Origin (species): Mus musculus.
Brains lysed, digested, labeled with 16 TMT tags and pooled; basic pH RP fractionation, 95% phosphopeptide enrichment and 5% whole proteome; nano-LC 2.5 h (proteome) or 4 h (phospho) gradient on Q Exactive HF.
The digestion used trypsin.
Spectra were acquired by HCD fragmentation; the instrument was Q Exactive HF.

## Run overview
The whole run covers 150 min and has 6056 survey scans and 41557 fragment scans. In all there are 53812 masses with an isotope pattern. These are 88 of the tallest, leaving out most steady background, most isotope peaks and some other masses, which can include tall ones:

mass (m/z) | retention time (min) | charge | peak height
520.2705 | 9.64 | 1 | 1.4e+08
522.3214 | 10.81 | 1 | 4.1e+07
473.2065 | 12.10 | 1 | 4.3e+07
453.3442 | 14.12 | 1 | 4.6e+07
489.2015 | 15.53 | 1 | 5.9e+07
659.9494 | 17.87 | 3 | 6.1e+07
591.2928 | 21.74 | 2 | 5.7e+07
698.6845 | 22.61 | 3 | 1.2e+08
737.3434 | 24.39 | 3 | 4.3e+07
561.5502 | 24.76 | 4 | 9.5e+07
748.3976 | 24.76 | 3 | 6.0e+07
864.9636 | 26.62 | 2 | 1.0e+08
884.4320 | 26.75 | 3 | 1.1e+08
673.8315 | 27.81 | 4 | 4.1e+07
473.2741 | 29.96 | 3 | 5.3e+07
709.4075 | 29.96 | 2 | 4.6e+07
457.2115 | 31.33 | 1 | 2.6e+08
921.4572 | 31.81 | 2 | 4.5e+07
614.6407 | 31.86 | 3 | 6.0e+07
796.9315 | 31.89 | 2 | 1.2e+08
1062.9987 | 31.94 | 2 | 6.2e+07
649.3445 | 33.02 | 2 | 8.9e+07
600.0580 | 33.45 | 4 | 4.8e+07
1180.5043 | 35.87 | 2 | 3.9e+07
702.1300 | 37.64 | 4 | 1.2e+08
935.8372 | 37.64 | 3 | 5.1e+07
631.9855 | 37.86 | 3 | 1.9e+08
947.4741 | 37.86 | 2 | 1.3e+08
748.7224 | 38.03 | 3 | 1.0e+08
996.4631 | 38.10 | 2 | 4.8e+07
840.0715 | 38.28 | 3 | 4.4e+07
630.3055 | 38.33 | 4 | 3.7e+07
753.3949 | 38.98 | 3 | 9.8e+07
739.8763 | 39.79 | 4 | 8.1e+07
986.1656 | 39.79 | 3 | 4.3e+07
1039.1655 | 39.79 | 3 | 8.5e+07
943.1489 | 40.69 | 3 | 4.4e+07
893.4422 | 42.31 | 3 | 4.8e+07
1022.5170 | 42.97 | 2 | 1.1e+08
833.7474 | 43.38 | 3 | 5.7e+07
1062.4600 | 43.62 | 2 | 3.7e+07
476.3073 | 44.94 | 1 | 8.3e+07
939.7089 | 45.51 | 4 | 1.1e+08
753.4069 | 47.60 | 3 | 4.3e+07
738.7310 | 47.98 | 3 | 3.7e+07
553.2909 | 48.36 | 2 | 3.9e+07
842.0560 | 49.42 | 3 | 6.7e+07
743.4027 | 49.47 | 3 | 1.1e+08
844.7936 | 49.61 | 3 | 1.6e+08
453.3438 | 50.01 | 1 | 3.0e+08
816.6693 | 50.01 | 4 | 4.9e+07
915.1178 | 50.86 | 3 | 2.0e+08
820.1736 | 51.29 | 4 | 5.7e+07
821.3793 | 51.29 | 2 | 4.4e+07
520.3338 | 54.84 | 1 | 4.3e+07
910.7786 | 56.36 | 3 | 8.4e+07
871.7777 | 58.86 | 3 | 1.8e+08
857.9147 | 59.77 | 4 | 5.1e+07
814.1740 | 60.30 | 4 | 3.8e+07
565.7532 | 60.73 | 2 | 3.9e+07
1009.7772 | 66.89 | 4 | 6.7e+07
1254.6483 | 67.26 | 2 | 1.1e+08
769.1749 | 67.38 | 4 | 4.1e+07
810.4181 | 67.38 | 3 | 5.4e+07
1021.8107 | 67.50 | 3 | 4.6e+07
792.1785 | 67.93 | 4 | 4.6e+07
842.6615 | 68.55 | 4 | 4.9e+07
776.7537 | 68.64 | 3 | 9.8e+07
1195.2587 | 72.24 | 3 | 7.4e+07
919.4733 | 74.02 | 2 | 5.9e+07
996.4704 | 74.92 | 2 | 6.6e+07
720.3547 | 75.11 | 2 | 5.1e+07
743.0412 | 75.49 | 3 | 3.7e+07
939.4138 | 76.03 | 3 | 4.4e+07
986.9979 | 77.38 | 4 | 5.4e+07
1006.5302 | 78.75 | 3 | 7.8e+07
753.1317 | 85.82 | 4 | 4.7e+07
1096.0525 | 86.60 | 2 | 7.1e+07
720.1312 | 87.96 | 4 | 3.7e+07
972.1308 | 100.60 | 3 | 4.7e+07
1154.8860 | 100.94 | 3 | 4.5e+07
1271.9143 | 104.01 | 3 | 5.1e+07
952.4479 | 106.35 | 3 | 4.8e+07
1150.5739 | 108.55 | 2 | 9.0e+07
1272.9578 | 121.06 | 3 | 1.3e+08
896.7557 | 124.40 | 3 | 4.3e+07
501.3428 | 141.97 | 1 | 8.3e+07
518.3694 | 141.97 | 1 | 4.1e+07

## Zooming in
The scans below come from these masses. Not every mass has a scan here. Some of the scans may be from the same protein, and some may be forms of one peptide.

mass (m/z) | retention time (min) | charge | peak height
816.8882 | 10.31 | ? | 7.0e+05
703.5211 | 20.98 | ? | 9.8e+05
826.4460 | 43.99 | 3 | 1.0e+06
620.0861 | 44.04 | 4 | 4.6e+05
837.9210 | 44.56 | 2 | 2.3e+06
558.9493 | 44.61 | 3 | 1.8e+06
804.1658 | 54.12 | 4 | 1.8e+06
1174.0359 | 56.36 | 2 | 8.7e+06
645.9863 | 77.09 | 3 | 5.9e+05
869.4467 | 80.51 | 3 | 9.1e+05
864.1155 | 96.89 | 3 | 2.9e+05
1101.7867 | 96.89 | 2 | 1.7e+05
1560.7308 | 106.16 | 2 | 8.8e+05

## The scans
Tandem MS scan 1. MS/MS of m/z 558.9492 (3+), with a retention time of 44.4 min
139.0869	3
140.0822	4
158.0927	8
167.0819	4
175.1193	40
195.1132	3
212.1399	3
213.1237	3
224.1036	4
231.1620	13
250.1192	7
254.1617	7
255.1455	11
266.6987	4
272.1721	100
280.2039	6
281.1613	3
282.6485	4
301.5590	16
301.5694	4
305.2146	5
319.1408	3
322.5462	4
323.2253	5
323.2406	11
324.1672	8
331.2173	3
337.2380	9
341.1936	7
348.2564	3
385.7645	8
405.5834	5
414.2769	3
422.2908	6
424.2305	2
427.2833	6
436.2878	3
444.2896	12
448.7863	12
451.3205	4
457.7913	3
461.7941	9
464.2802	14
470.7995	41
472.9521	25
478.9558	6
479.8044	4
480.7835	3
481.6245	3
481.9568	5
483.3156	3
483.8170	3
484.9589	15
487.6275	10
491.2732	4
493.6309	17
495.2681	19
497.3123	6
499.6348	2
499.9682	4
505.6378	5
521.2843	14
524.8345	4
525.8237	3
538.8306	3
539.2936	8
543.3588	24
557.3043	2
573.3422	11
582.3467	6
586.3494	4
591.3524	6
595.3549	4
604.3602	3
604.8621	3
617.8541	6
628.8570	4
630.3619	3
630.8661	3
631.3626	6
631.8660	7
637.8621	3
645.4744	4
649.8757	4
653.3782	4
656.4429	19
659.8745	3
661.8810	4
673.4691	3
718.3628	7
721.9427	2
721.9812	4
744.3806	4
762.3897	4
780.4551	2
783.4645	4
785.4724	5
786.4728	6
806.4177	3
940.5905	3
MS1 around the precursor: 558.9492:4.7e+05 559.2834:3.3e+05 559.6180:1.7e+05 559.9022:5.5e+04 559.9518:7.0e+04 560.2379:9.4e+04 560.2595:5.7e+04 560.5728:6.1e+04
First choice: (+304.21)-RVLPTS(+79.97)PTS(+79.97)PR
P(correct): 70%
Alternative assignments: (+304.21)-RVLPT(+79.97)SPTS(+79.97)PR (prob. 25%)
Same sequence; the site is what is uncertain.
Source protein: SH3 and multiple ankyrin repeat domains protein 1 (Shank1, D3YZU1)
Fragment assignments under the best match: {"y_1-NH3": 158.0927, "y_1": 175.1193, "b_1++": 231.1620, "y_2-H2O": 254.1617, "y_2-NH3": 255.1455, "y_2": 272.1721, "tag ion": 305.2146, "y_5++": 319.1408, "b_3++": 337.2380, "y_3-H3PO4": 341.1936, "b_4++": 385.7645, "b_5-H2O++": 427.2833, "b_5++": 436.2878, "b_6-H3PO4++": 470.7995, "y_5-H3PO4": 539.2936, "b_2-NH3": 543.3588, "a_3": 645.4744, "b_3-NH3": 656.4429, "b_3": 673.4691, "b_6-H3PO4": 940.5905}

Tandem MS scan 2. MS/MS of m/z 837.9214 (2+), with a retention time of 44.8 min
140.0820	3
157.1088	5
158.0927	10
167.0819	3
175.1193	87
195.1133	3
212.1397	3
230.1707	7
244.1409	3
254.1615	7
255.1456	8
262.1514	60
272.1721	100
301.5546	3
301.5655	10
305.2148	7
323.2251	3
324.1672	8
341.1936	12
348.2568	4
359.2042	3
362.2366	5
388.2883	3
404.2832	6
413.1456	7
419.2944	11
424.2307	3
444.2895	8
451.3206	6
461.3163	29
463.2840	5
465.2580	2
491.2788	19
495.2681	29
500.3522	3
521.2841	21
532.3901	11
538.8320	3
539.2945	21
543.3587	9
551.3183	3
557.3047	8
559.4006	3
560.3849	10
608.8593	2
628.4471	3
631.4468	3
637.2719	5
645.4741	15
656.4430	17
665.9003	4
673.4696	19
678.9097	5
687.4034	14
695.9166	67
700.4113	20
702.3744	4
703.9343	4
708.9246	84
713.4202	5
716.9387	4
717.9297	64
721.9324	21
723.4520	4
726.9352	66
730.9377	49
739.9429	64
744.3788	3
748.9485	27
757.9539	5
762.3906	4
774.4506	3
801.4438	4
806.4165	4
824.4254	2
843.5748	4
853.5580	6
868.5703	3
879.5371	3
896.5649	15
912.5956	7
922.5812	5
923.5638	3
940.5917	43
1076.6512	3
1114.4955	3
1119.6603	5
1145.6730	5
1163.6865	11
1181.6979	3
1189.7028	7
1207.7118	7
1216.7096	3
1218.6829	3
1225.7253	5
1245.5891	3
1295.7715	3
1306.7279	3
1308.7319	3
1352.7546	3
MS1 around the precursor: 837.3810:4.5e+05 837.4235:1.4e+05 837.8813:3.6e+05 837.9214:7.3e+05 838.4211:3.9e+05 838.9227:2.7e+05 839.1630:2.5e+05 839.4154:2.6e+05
First choice: (+304.21)-RVLPTS(+79.97)PTS(+79.97)PR
P(correct): 75%
Alternative assignments: (+304.21)-RVLPTS(+79.97)PT(+79.97)SPR (prob. 10%); (+304.21)-RVLPT(+79.97)SPTS(+79.97)PR (prob. 10%)
Same sequence; the site is what is uncertain.
Source protein: SH3 and multiple ankyrin repeat domains protein 1 (Shank1, D3YZU1)
Fragment assignments under the best match: {"y_1-H2O": 157.1088, "y_1-NH3": 158.0927, "y_1": 175.1193, "y_2-H2O": 254.1615, "y_2-NH3": 255.1456, "y_2": 272.1721, "tag ion": 305.2148, "y_3-H3PO4": 341.1936, "b_1": 461.3163, "a_2": 532.3901, "y_5-H3PO4": 539.2945, "b_2-NH3": 543.3587, "b_2": 560.3849, "y_5": 637.2719, "a_3": 645.4741, "b_3-NH3": 656.4430, "b_3": 673.4696, "b_5-H2O": 853.5580, "b_6-H3PO4": 940.5917}

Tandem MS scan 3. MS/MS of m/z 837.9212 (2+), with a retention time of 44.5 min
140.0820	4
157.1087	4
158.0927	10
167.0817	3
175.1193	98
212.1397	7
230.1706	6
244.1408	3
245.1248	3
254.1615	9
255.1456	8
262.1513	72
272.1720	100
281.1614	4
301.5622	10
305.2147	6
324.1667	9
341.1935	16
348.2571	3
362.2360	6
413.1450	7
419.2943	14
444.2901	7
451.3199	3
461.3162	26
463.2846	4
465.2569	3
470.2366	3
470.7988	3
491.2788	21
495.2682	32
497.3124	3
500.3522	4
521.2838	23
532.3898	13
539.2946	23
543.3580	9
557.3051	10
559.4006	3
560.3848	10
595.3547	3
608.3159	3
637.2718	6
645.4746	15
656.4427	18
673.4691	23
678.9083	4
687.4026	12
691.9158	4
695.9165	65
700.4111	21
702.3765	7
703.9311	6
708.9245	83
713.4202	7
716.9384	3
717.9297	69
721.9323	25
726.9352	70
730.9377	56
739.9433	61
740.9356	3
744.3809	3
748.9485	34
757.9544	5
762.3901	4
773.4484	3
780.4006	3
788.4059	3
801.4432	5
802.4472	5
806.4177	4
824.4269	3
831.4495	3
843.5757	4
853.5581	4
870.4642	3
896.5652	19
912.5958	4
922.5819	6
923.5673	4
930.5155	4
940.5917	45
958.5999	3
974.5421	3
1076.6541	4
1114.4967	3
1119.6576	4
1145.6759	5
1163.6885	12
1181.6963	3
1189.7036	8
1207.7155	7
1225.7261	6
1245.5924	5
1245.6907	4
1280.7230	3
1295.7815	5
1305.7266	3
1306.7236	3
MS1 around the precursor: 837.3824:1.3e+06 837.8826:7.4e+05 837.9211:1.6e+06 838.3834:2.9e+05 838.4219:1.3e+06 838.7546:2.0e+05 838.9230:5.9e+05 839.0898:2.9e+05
First choice: (+304.21)-RVLPTS(+79.97)PTS(+79.97)PR
P(correct): 90%
Alternative assignments: (+304.21)-RVLPT(+79.97)SPTS(+79.97)PR (prob. 10%)
Same sequence; the site is what is uncertain.
Source protein: SH3 and multiple ankyrin repeat domains protein 1 (Shank1, D3YZU1)
Fragment assignments under the best match: {"y_1-H2O": 157.1087, "y_1-NH3": 158.0927, "y_1": 175.1193, "y_2-H2O": 254.1615, "y_2-NH3": 255.1456, "y_2": 272.1720, "tag ion": 305.2147, "y_3-H3PO4": 341.1935, "b_1": 461.3162, "b_6-H3PO4++": 470.7988, "a_2": 532.3898, "y_5-H3PO4": 539.2946, "b_2-NH3": 543.3580, "b_2": 560.3848, "y_5": 637.2718, "a_3": 645.4746, "b_3-NH3": 656.4427, "b_3": 673.4691, "b_5-H2O": 853.5581, "b_6-H3PO4": 940.5917}

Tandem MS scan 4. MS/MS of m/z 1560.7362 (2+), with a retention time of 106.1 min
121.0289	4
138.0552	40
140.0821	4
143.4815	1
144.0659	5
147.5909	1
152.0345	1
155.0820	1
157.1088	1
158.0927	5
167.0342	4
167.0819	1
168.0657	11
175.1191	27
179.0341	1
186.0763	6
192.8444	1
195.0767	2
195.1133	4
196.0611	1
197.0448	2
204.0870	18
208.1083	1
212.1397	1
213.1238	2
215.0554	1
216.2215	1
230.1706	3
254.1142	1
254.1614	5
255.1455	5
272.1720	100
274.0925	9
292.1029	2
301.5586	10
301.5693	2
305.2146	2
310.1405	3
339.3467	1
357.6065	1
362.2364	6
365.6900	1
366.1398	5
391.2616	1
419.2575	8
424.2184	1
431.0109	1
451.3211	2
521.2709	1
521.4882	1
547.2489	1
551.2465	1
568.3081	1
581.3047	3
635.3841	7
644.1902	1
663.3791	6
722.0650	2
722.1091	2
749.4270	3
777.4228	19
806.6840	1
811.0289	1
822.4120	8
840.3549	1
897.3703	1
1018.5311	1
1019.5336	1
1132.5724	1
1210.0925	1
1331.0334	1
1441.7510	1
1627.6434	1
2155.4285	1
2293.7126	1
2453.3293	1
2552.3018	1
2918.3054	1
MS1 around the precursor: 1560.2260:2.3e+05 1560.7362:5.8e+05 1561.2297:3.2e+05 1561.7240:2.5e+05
First choice: (+304.21)-GGPFNPGSGGPLPASS(+79.97)PSSFDGPSPPDPR as its M+1 isotope
P(correct): 50%
Alternative assignments: (+304.21)-GGPFNPGSGGPLPASSPSS(+79.97)FDGPSPPDPR as its M+1 isotope (prob. 15%); (+304.21)-GGPFNPGSGGPLPASSPS(+79.97)SFDGPSPPDPR as its M+1 isotope (prob. 15%); (+304.21)-GGPFNPGSGGPLPAS(+79.97)SPSSFDGPSPPDPR as its M+1 isotope (prob. 10%)
Same sequence; the site is what is uncertain.
Source protein: SH3 and multiple ankyrin repeat domains protein 1 (Shank1, D3YZU1)
Fragment assignments under the best match: {"internal-GP": 155.0820, "y_1-H2O": 157.1088, "y_1-NH3": 158.0927, "y_1": 175.1191, "internal-PP": 195.1133, "y_2-H2O": 254.1614, "y_2-NH3": 255.1455, "y_2": 272.1720, "tag ion": 305.2146, "internal-PPD": 310.1405, "b_1": 362.2364, "a_2": 391.2616, "b_2": 419.2575, "y_5": 581.3047, "a_4": 635.3841, "b_4": 663.3791, "a_5": 749.4270, "b_5": 777.4228, "y_8": 822.4120, "b_8": 1018.5311, "b_8 iso1": 1019.5336, "b_10": 1132.5724}

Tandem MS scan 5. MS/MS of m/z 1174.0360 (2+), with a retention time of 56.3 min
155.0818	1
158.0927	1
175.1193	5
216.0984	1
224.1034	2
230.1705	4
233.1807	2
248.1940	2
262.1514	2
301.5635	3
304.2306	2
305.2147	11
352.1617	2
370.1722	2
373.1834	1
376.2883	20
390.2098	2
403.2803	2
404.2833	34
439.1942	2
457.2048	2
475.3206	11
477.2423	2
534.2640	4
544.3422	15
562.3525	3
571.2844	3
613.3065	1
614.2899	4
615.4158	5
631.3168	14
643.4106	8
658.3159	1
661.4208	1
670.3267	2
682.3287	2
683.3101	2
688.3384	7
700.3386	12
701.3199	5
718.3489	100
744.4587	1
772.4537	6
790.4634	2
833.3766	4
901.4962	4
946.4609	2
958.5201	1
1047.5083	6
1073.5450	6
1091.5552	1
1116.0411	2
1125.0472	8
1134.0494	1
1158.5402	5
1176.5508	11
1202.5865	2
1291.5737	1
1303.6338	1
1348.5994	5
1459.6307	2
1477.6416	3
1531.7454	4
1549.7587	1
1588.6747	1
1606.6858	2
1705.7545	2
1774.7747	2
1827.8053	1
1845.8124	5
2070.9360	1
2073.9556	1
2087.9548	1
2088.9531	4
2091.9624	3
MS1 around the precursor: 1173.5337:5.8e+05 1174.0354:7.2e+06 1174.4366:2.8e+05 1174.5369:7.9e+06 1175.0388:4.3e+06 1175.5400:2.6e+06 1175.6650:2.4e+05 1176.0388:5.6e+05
First choice: (+304.21)-VAS(+79.97)VEEGDETLDSPGSQSR
P(correct): 99%
Alternative assignments: none close
Source protein: 1-phosphatidylinositol 4,5-bisphosphate phosphodiesterase eta-2 (Plch2, A2AP18)
Fragment assignments: {"internal-PG": 155.0818, "y_1-NH3": 158.0927, "y_1": 175.1193, "internal-SQ": 216.0984, "y_2": 262.1514, "tag ion": 305.2147, "internal-PGSQ": 370.1722, "y_3-NH3": 373.1834, "a_1": 376.2883, "y_3": 390.2098, "b_1": 404.2833, "internal-PGSQS": 457.2048, "b_2": 475.3206, "y_4": 477.2423, "y_5": 534.2640, "b_3-H3PO4": 544.3422, "y_6-H2O": 613.3065, "y_6-NH3": 614.2899, "y_6": 631.3168, "b_4-H3PO4": 643.4106, "y_7-H2O": 700.3386, "y_7-NH3": 701.3199, "y_7": 718.3489, "b_5-H3PO4": 772.4537, "y_8": 833.3766, "b_6-H3PO4": 901.4962, "y_9": 946.4609, "b_7-H3PO4": 958.5201, "y_10": 1047.5083, "b_8-H3PO4": 1073.5450, "precursor-H3PO4++": 1125.0472, "y_11-H2O": 1158.5402, "y_11": 1176.5508, "b_9-H3PO4": 1202.5865, "y_12": 1291.5737, "b_10-H3PO4": 1303.6338, "y_13": 1348.5994, "y_14-H2O": 1459.6307, "y_14": 1477.6416, "b_12-H3PO4": 1531.7454, "y_15-H2O": 1588.6747, "y_15": 1606.6858, "y_16": 1705.7545, "y_17-H3PO4": 1774.7747, "y_18-H3PO4": 1845.8124}

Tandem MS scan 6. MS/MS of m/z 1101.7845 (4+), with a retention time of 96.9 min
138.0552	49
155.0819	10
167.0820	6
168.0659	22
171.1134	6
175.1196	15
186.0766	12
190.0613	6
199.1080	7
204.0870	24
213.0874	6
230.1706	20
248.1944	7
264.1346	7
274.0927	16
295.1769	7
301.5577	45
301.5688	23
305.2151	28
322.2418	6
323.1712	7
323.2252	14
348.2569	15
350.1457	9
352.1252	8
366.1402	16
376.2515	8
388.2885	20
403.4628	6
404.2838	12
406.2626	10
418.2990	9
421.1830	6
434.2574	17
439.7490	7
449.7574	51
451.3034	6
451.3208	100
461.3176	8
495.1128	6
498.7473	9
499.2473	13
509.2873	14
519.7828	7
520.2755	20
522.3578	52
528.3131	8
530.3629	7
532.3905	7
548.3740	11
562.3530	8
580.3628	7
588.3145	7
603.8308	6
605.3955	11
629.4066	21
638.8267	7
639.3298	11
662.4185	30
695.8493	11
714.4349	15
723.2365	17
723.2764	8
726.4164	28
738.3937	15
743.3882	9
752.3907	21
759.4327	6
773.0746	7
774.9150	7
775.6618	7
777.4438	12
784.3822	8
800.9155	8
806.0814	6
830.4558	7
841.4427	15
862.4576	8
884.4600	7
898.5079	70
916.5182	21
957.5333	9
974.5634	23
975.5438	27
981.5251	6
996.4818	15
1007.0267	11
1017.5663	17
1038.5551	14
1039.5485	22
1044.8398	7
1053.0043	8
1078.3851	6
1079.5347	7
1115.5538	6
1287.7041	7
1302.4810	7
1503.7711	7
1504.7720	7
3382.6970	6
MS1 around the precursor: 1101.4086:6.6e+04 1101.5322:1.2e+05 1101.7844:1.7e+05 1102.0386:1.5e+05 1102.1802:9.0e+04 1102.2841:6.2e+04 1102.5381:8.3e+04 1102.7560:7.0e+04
First choice: [+304.2071]-RVS[+79.9663]GPDPK[+304.2071]PGSNC[+58.0055]S[+79.9663]PAQSALSEVSSVPTNGM[+15.9949]AK[+304.2071] as its M+2 isotope
P(correct): 40%
Alternative assignments: [+304.2071]-RVS[+79.9663]GPDPK[+304.2071]PGS[+79.9663]NC[+58.0055]SPAQSALSEVSSVPTNGM[+15.9949]AK[+304.2071] as its M+2 isotope (prob. 15%); [+304.2071]-RVSGPDPK[+304.2071]PGSNC[+58.0055]S[+79.9663]PAQS[+79.9663]ALSEVSSVPTN[+0.9840]GM[+15.9949]AK[+304.2071] as its M+1 isotope (prob. 15%); [+304.2071]-RVS[+79.9663]GPDPK[+304.2071]PGSNC[+58.0055]SPAQS[+79.9663]ALSEVSSVPTNGM[+15.9949]AK[+304.2071] as its M+2 isotope (prob. 5%)
Source protein: Ubiquitin-like modifier-activating enzyme 1 (Uba1, Q02053), if the peptide is right
Fragment assignments under the best match: {"tag ion": 305.2151, "b_6-H3PO4++": 449.7574, "y_1": 451.3208, "b_1": 461.3176, "b_6++": 498.7473, "b_6++ iso1": 499.2473, "b_8+++": 509.2873, "y_7++": 519.7828, "y_2": 522.3578, "a_2": 532.3905, "y_9-H2O++": 603.8308, "y_3-CH4SO": 605.3955, "b_3-H3PO4": 629.4066, "y_4-CH4SO": 662.4185, "b_8-H3PO4++": 714.4349, "y_4": 726.4164, "b_6-H3PO4": 898.5079, "y_7-CH4SO": 974.5634, "b_6": 996.4818, "y_7": 1038.5551}

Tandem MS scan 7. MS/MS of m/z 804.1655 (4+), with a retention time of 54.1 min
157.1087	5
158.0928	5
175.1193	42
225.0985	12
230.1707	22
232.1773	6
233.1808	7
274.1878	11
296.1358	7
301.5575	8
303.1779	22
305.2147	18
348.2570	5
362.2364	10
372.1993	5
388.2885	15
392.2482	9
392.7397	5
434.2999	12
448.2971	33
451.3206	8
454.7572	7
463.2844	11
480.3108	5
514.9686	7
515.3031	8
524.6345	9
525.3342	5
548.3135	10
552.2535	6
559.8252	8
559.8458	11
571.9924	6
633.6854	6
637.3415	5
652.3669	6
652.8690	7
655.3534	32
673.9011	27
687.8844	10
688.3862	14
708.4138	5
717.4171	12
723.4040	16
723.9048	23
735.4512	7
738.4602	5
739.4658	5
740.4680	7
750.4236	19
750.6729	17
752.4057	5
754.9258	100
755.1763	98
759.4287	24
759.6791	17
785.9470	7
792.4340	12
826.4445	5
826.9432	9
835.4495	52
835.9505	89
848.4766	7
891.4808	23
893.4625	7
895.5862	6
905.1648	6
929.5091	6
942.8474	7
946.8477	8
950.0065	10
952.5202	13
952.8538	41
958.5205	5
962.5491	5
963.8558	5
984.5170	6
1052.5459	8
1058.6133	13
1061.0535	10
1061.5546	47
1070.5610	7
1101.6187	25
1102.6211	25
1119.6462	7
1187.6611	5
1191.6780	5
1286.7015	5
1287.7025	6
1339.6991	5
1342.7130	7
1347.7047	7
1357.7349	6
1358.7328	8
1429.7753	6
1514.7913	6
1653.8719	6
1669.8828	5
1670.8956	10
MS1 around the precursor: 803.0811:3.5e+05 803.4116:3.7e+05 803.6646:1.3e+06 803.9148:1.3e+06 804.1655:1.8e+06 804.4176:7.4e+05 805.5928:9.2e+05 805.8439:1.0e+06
First choice: (+304.21)-GTK(+304.21)PGS(+79.97)LDSHAAGQPLPRPSVS(+79.97)QR as its M+2 isotope
P(correct): 75%
Alternative assignments: (+304.21)-GTK(+304.21)PGS(+79.97)LDSHAAGQPLPRPS(+79.97)VSQR as its M+2 isotope (prob. 10%)
Same sequence; the site is what is uncertain.
Source protein: 1-phosphatidylinositol 4,5-bisphosphate phosphodiesterase eta-2 (Plch2, A2AP18)
Fragment assignments under the best match: {"y_1-H2O": 157.1087, "y_1-NH3": 158.0928, "y_1": 175.1193, "internal-SHA": 296.1358, "y_2": 303.1779, "tag ion": 305.2147, "b_1": 362.2364, "y_3-H3PO4": 372.1993, "b_3++": 448.2971, "y_8-H3PO4++": 454.7572, "b_2": 463.2844, "b_5++": 525.3342, "y_10-H3PO4++": 559.8252, "b_6-H3PO4++": 559.8458, "y_12-H3PO4++": 652.3669, "y_12-H3PO4++ iso1": 652.8690, "y_6-H3PO4": 655.3534, "b_8-H3PO4++": 673.9011, "y_13-H3PO4++": 687.8844, "y_13-H3PO4++ iso1": 688.3862, "b_9-H3PO4++": 717.4171, "y_14-H3PO4++": 723.4040, "y_14-H3PO4++ iso1": 723.9048, "b_10-H3PO4++": 785.9470, "y_16-H3PO4++": 835.4495, "y_16-H3PO4++ iso1": 835.9505, "b_3": 895.5862, "y_16-H3PO4": 1669.8828, "y_16-H3PO4 iso1": 1670.8956}

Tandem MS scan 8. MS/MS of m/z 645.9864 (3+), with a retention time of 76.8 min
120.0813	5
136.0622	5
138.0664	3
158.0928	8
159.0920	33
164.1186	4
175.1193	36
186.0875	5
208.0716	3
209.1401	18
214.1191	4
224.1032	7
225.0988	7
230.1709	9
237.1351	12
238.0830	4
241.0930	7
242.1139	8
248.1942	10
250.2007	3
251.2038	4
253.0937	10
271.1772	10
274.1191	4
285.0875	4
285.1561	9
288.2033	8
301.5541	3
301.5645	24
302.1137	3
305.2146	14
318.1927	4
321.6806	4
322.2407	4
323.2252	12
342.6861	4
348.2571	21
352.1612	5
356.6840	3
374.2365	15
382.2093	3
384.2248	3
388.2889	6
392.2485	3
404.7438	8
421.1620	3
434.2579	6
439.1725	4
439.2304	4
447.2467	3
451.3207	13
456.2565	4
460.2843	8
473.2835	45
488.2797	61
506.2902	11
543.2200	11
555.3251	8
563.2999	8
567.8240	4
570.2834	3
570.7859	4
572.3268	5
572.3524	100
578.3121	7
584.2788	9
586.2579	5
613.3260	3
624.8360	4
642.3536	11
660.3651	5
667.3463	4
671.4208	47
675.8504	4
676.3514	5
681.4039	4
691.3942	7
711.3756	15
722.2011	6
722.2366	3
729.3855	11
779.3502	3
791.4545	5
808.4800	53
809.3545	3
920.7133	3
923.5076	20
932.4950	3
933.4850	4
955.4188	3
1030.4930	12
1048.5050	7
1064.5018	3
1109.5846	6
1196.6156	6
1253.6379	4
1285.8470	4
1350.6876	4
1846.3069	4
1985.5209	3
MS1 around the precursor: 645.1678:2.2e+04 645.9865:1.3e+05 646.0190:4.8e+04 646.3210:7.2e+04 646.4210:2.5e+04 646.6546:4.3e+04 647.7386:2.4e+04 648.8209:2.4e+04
First choice: (+304.21)-S(+79.97)NPGSWDHVVGQIR
P(correct): 99%
Alternative assignments: none close
Source protein: Isoform 4 of Synaptotagmin-7 (Syt7, Q9R0N7-4) (or a close relative)
Fragment assignments: {"y_1-NH3": 158.0928, "imm W": 159.0920, "y_1": 175.1193, "internal-GQ": 186.0875, "internal-HV-CO": 209.1401, "internal-PGS-H2O": 224.1032, "internal-DH-CO": 225.0988, "internal-HV": 237.1351, "internal-PGS": 242.1139, "internal-DH": 253.0937, "y_2-NH3": 271.1772, "internal-SW": 274.1191, "internal-VGQ": 285.1561, "y_2": 288.2033, "internal-WD": 302.1137, "tag ion": 305.2146, "internal-DHV": 352.1612, "internal-VVGQ": 384.2248, "y_7++": 404.7438, "internal-WDH": 439.1725, "y_4-NH3": 456.2565, "y_4": 473.2835, "b_2-H3PO4": 488.2797, "internal-PGSWD": 543.2200, "y_5-NH3": 555.3251, "y_5": 572.3524, "b_8-H3PO4++": 584.2788, "b_2": 586.2579, "precursor-H3PO4+++": 613.3260, "b_4-H3PO4": 642.3536, "y_6": 671.4208, "y_12++": 675.8504, "y_12++ iso1": 676.3514, "b_5-H3PO4": 729.3855, "y_7-NH3": 791.4545, "y_7": 808.4800, "b_5-H2O": 809.3545, "y_8": 923.5076, "b_7-H3PO4": 1030.4930, "y_9": 1109.5846, "y_10": 1196.6156, "y_11": 1253.6379, "y_12": 1350.6876}

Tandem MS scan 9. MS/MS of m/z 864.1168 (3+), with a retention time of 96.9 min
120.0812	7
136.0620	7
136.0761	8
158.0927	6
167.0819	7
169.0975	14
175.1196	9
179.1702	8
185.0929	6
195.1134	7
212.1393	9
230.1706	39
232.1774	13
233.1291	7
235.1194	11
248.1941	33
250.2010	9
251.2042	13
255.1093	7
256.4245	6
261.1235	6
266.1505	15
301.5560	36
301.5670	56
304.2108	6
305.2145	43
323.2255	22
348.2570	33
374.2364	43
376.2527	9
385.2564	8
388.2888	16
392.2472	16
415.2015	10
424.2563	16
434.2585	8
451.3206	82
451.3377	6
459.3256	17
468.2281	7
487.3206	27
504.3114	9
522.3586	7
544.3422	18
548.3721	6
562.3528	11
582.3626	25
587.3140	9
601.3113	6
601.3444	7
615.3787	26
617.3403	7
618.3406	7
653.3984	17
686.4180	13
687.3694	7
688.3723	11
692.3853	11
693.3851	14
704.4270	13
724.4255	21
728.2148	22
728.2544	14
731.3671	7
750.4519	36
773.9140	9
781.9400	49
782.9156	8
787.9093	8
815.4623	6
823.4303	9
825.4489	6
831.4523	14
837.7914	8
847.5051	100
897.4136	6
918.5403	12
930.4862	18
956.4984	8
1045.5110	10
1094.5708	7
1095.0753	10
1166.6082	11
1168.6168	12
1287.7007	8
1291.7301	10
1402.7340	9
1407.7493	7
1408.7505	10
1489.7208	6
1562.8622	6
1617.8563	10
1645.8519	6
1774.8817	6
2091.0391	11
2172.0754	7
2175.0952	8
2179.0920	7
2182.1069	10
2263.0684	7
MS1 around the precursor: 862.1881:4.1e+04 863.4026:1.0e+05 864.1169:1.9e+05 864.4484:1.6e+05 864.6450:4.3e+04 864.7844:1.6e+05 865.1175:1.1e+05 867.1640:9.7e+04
First choice: (+304.21)-S(+79.97)IGAAEDDRPYLAPPAMK(+304.21)
P(correct): 99%
Alternative assignments: none close
Source protein: SH3 and multiple ankyrin repeat domains protein 1 (Shank1, D3YZU1)
Fragment assignments: {"imm Y": 136.0761, "internal-APP": 266.1505, "tag ion": 305.2145, "y_5++": 424.2563, "y_1": 451.3206, "b_2-H3PO4": 487.3206, "b_3-H3PO4": 544.3422, "y_2": 582.3626, "b_9-H3PO4++": 601.3113, "b_4-H3PO4": 615.3787, "y_3": 653.3984, "b_5-H3PO4": 686.4180, "y_10++": 724.4255, "b_11-H3PO4++": 731.3671, "y_4": 750.4519, "y_11++": 781.9400, "b_12-H3PO4++": 787.9093, "b_6-H3PO4": 815.4623, "b_13-H3PO4++": 823.4303, "precursor-H3PO4+++": 831.4523, "y_5": 847.5051, "y_6": 918.5403, "b_7-H3PO4": 930.4862, "b_8-H3PO4": 1045.5110, "y_11": 1562.8622, "b_13-H3PO4": 1645.8519}

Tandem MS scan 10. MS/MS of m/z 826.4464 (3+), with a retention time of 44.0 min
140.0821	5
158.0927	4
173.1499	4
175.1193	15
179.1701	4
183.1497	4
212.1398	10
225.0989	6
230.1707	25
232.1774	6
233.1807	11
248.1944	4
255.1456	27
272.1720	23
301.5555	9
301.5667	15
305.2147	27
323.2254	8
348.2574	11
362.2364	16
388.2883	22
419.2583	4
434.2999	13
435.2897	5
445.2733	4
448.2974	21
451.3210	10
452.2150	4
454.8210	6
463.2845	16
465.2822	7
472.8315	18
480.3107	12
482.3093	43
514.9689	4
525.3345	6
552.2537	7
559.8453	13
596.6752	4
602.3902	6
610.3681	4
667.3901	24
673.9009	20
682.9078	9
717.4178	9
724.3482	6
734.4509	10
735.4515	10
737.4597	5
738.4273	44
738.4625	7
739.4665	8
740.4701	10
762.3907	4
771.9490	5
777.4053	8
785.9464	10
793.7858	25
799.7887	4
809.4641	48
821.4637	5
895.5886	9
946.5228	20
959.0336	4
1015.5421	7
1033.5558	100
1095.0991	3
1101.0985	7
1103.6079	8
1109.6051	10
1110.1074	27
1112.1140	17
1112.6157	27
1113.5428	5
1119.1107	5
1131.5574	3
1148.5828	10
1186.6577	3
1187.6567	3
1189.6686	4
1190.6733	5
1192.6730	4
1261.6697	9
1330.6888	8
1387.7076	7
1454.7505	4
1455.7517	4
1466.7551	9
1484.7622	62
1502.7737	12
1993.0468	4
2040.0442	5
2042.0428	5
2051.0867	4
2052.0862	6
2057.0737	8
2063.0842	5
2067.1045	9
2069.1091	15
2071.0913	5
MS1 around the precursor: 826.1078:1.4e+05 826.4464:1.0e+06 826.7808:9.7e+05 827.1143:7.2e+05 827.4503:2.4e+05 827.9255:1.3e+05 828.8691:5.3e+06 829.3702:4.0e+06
First choice: (+304.21)-GTK(+304.21)PGS(+79.97)LDSHAAGQPLPR
P(correct): 99%
Alternative assignments: none close
Source protein: 1-phosphatidylinositol 4,5-bisphosphate phosphodiesterase eta-2 (Plch2, A2AP18)
Fragment assignments: {"y_1-NH3": 158.0927, "y_1": 175.1193, "internal-SH": 225.0989, "y_2-NH3": 255.1456, "y_2": 272.1720, "tag ion": 305.2147, "b_1": 362.2364, "a_2": 435.2897, "b_2-H2O": 445.2733, "b_3++": 448.2974, "b_2": 463.2845, "y_4-NH3": 465.2822, "y_4": 482.3093, "b_5++": 525.3345, "b_6-H3PO4++": 559.8453, "y_5": 610.3681, "y_6": 667.3901, "b_8-H3PO4++": 673.9009, "b_9-H3PO4++": 717.4178, "y_7": 738.4273, "b_10-H3PO4++": 785.9464, "precursor-H3PO4+++": 793.7858, "y_8": 809.4641, "b_11-H3PO4++": 821.4637, "b_3": 895.5886, "y_9": 946.5228, "y_16-H3PO4++": 959.0336, "y_10-H2O": 1015.5421, "y_10": 1033.5558, "y_11-NH3": 1131.5574, "y_11": 1148.5828, "y_12": 1261.6697, "y_13-H3PO4": 1330.6888, "y_14-H3PO4": 1387.7076, "y_15-H3PO4": 1484.7622}

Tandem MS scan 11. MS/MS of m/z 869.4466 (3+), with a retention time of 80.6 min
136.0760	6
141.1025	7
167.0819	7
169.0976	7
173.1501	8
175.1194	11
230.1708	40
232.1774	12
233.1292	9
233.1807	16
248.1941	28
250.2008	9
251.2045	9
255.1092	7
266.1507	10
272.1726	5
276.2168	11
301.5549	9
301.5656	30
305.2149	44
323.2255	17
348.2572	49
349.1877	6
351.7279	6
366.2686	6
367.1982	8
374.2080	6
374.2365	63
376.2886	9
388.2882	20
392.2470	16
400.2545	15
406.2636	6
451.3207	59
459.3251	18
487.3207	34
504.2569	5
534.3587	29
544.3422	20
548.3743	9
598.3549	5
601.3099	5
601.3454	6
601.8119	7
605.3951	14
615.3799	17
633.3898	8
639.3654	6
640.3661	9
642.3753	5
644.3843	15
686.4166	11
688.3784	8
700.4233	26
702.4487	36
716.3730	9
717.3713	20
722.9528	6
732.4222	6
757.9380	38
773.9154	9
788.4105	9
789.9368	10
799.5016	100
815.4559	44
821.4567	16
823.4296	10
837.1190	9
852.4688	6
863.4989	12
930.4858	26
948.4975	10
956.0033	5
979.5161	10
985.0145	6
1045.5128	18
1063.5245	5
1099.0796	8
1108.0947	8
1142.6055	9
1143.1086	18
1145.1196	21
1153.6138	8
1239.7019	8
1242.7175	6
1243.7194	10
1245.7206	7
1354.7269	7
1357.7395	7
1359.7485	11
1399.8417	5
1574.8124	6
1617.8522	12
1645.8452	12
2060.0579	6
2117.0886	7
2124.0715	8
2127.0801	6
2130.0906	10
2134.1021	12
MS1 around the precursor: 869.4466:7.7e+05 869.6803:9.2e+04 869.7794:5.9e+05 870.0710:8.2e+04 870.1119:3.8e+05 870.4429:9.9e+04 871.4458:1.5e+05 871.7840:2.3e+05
Against scan 9, the neutral mass is about 15.99 Da heavier. The peaks in common include that scan's y_1. Moved by the same mass, divided by the ion's charge: that scan's y_2 to 598.3549, y_5 to 863.4989, y_10++ to 732.4222, y_11++ to 789.9368.
First choice: (+304.21)-S(+79.97)IGAAEDDRPYLAPPAM(+15.99)K(+304.21)
P(correct): 99%
Alternative assignments: none close
Source protein: SH3 and multiple ankyrin repeat domains protein 1 (Shank1, D3YZU1)
Fragment assignments: {"imm Y": 136.0760, "internal-APP": 266.1507, "tag ion": 305.2149, "internal-PYL": 374.2080, "y_1": 451.3207, "b_2-H3PO4": 487.3207, "y_2-CH4SO": 534.3587, "b_3-H3PO4": 544.3422, "y_2": 598.3549, "b_9-H3PO4++": 601.3099, "b_9-H3PO4++ iso1": 601.8119, "y_3-CH4SO": 605.3951, "b_4-H3PO4": 615.3799, "b_5-H3PO4": 686.4166, "y_10-CH4SO++": 700.4233, "y_4-CH4SO": 702.4487, "y_10++": 732.4222, "y_11-CH4SO++": 757.9380, "y_11++": 789.9368, "y_5-CH4SO": 799.5016, "b_6-H3PO4": 815.4559, "b_13-H3PO4++": 823.4296, "y_5": 863.4989, "b_7-H3PO4": 930.4858, "b_16-H3PO4++": 956.0033, "b_8-H3PO4": 1045.5128, "y_10-CH4SO": 1399.8417, "b_12-H3PO4": 1574.8124, "b_13-H3PO4": 1645.8452, "y_17-H2O": 2117.0886}

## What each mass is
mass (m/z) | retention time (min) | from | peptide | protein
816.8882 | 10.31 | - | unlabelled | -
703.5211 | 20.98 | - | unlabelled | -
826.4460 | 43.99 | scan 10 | (+304.21)-GTK(+304.21)PGS(+79.97)LDSHAAGQPLPR | Plch2
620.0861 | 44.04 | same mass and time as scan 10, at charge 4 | (+304.21)-GTK(+304.21)PGS(+79.97)LDSHAAGQPLPR | Plch2
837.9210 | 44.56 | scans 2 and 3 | (+304.21)-RVLPTS(+79.97)PTS(+79.97)PR (site uncertain) | Shank1
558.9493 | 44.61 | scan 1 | (+304.21)-RVLPTS(+79.97)PTS(+79.97)PR (site uncertain) | Shank1
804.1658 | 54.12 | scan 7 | (+304.21)-GTK(+304.21)PGS(+79.97)LDSHAAGQPLPRPSVS(+79.97)QR as its M+2 isotope (site uncertain) | Plch2
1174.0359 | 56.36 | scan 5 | (+304.21)-VAS(+79.97)VEEGDETLDSPGSQSR | Plch2
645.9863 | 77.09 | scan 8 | (+304.21)-S(+79.97)NPGSWDHVVGQIR | Syt7 (or a close relative)
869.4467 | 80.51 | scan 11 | (+304.21)-S(+79.97)IGAAEDDRPYLAPPAM(+15.99)K(+304.21) | Shank1
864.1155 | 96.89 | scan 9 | (+304.21)-S(+79.97)IGAAEDDRPYLAPPAMK(+304.21) | Shank1
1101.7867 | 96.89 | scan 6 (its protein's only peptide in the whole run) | [+304.2071]-RVS[+79.9663]GPDPK[+304.2071]PGSNC[+58.0055]S[+79.9663]PAQSALSEVSSVPTNGM[+15.9949]AK[+304.2071] as its M+2 isotope (only a guess) | Uba1, if the peptide is right (rests on one peptide)
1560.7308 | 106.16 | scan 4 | (+304.21)-GGPFNPGSGGPLPASS(+79.97)PSSFDGPSPPDPR as its M+1 isotope (site uncertain) | Shank1

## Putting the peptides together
- Scans 1, 2, 3, 4, 9 and 11: 3 peptides of SH3 and multiple ankyrin repeat domains protein 1 (Shank1, D3YZU1). These scans cover residues 898-915, 959-987 and 1531-1541 of its 2167 residues.
- Scans 5, 7 and 10: 3 peptides of 1-phosphatidylinositol 4,5-bisphosphate phosphodiesterase eta-2 (Plch2, A2AP18). These scans cover residues 674-692 and 982-1005 of its 1501 residues.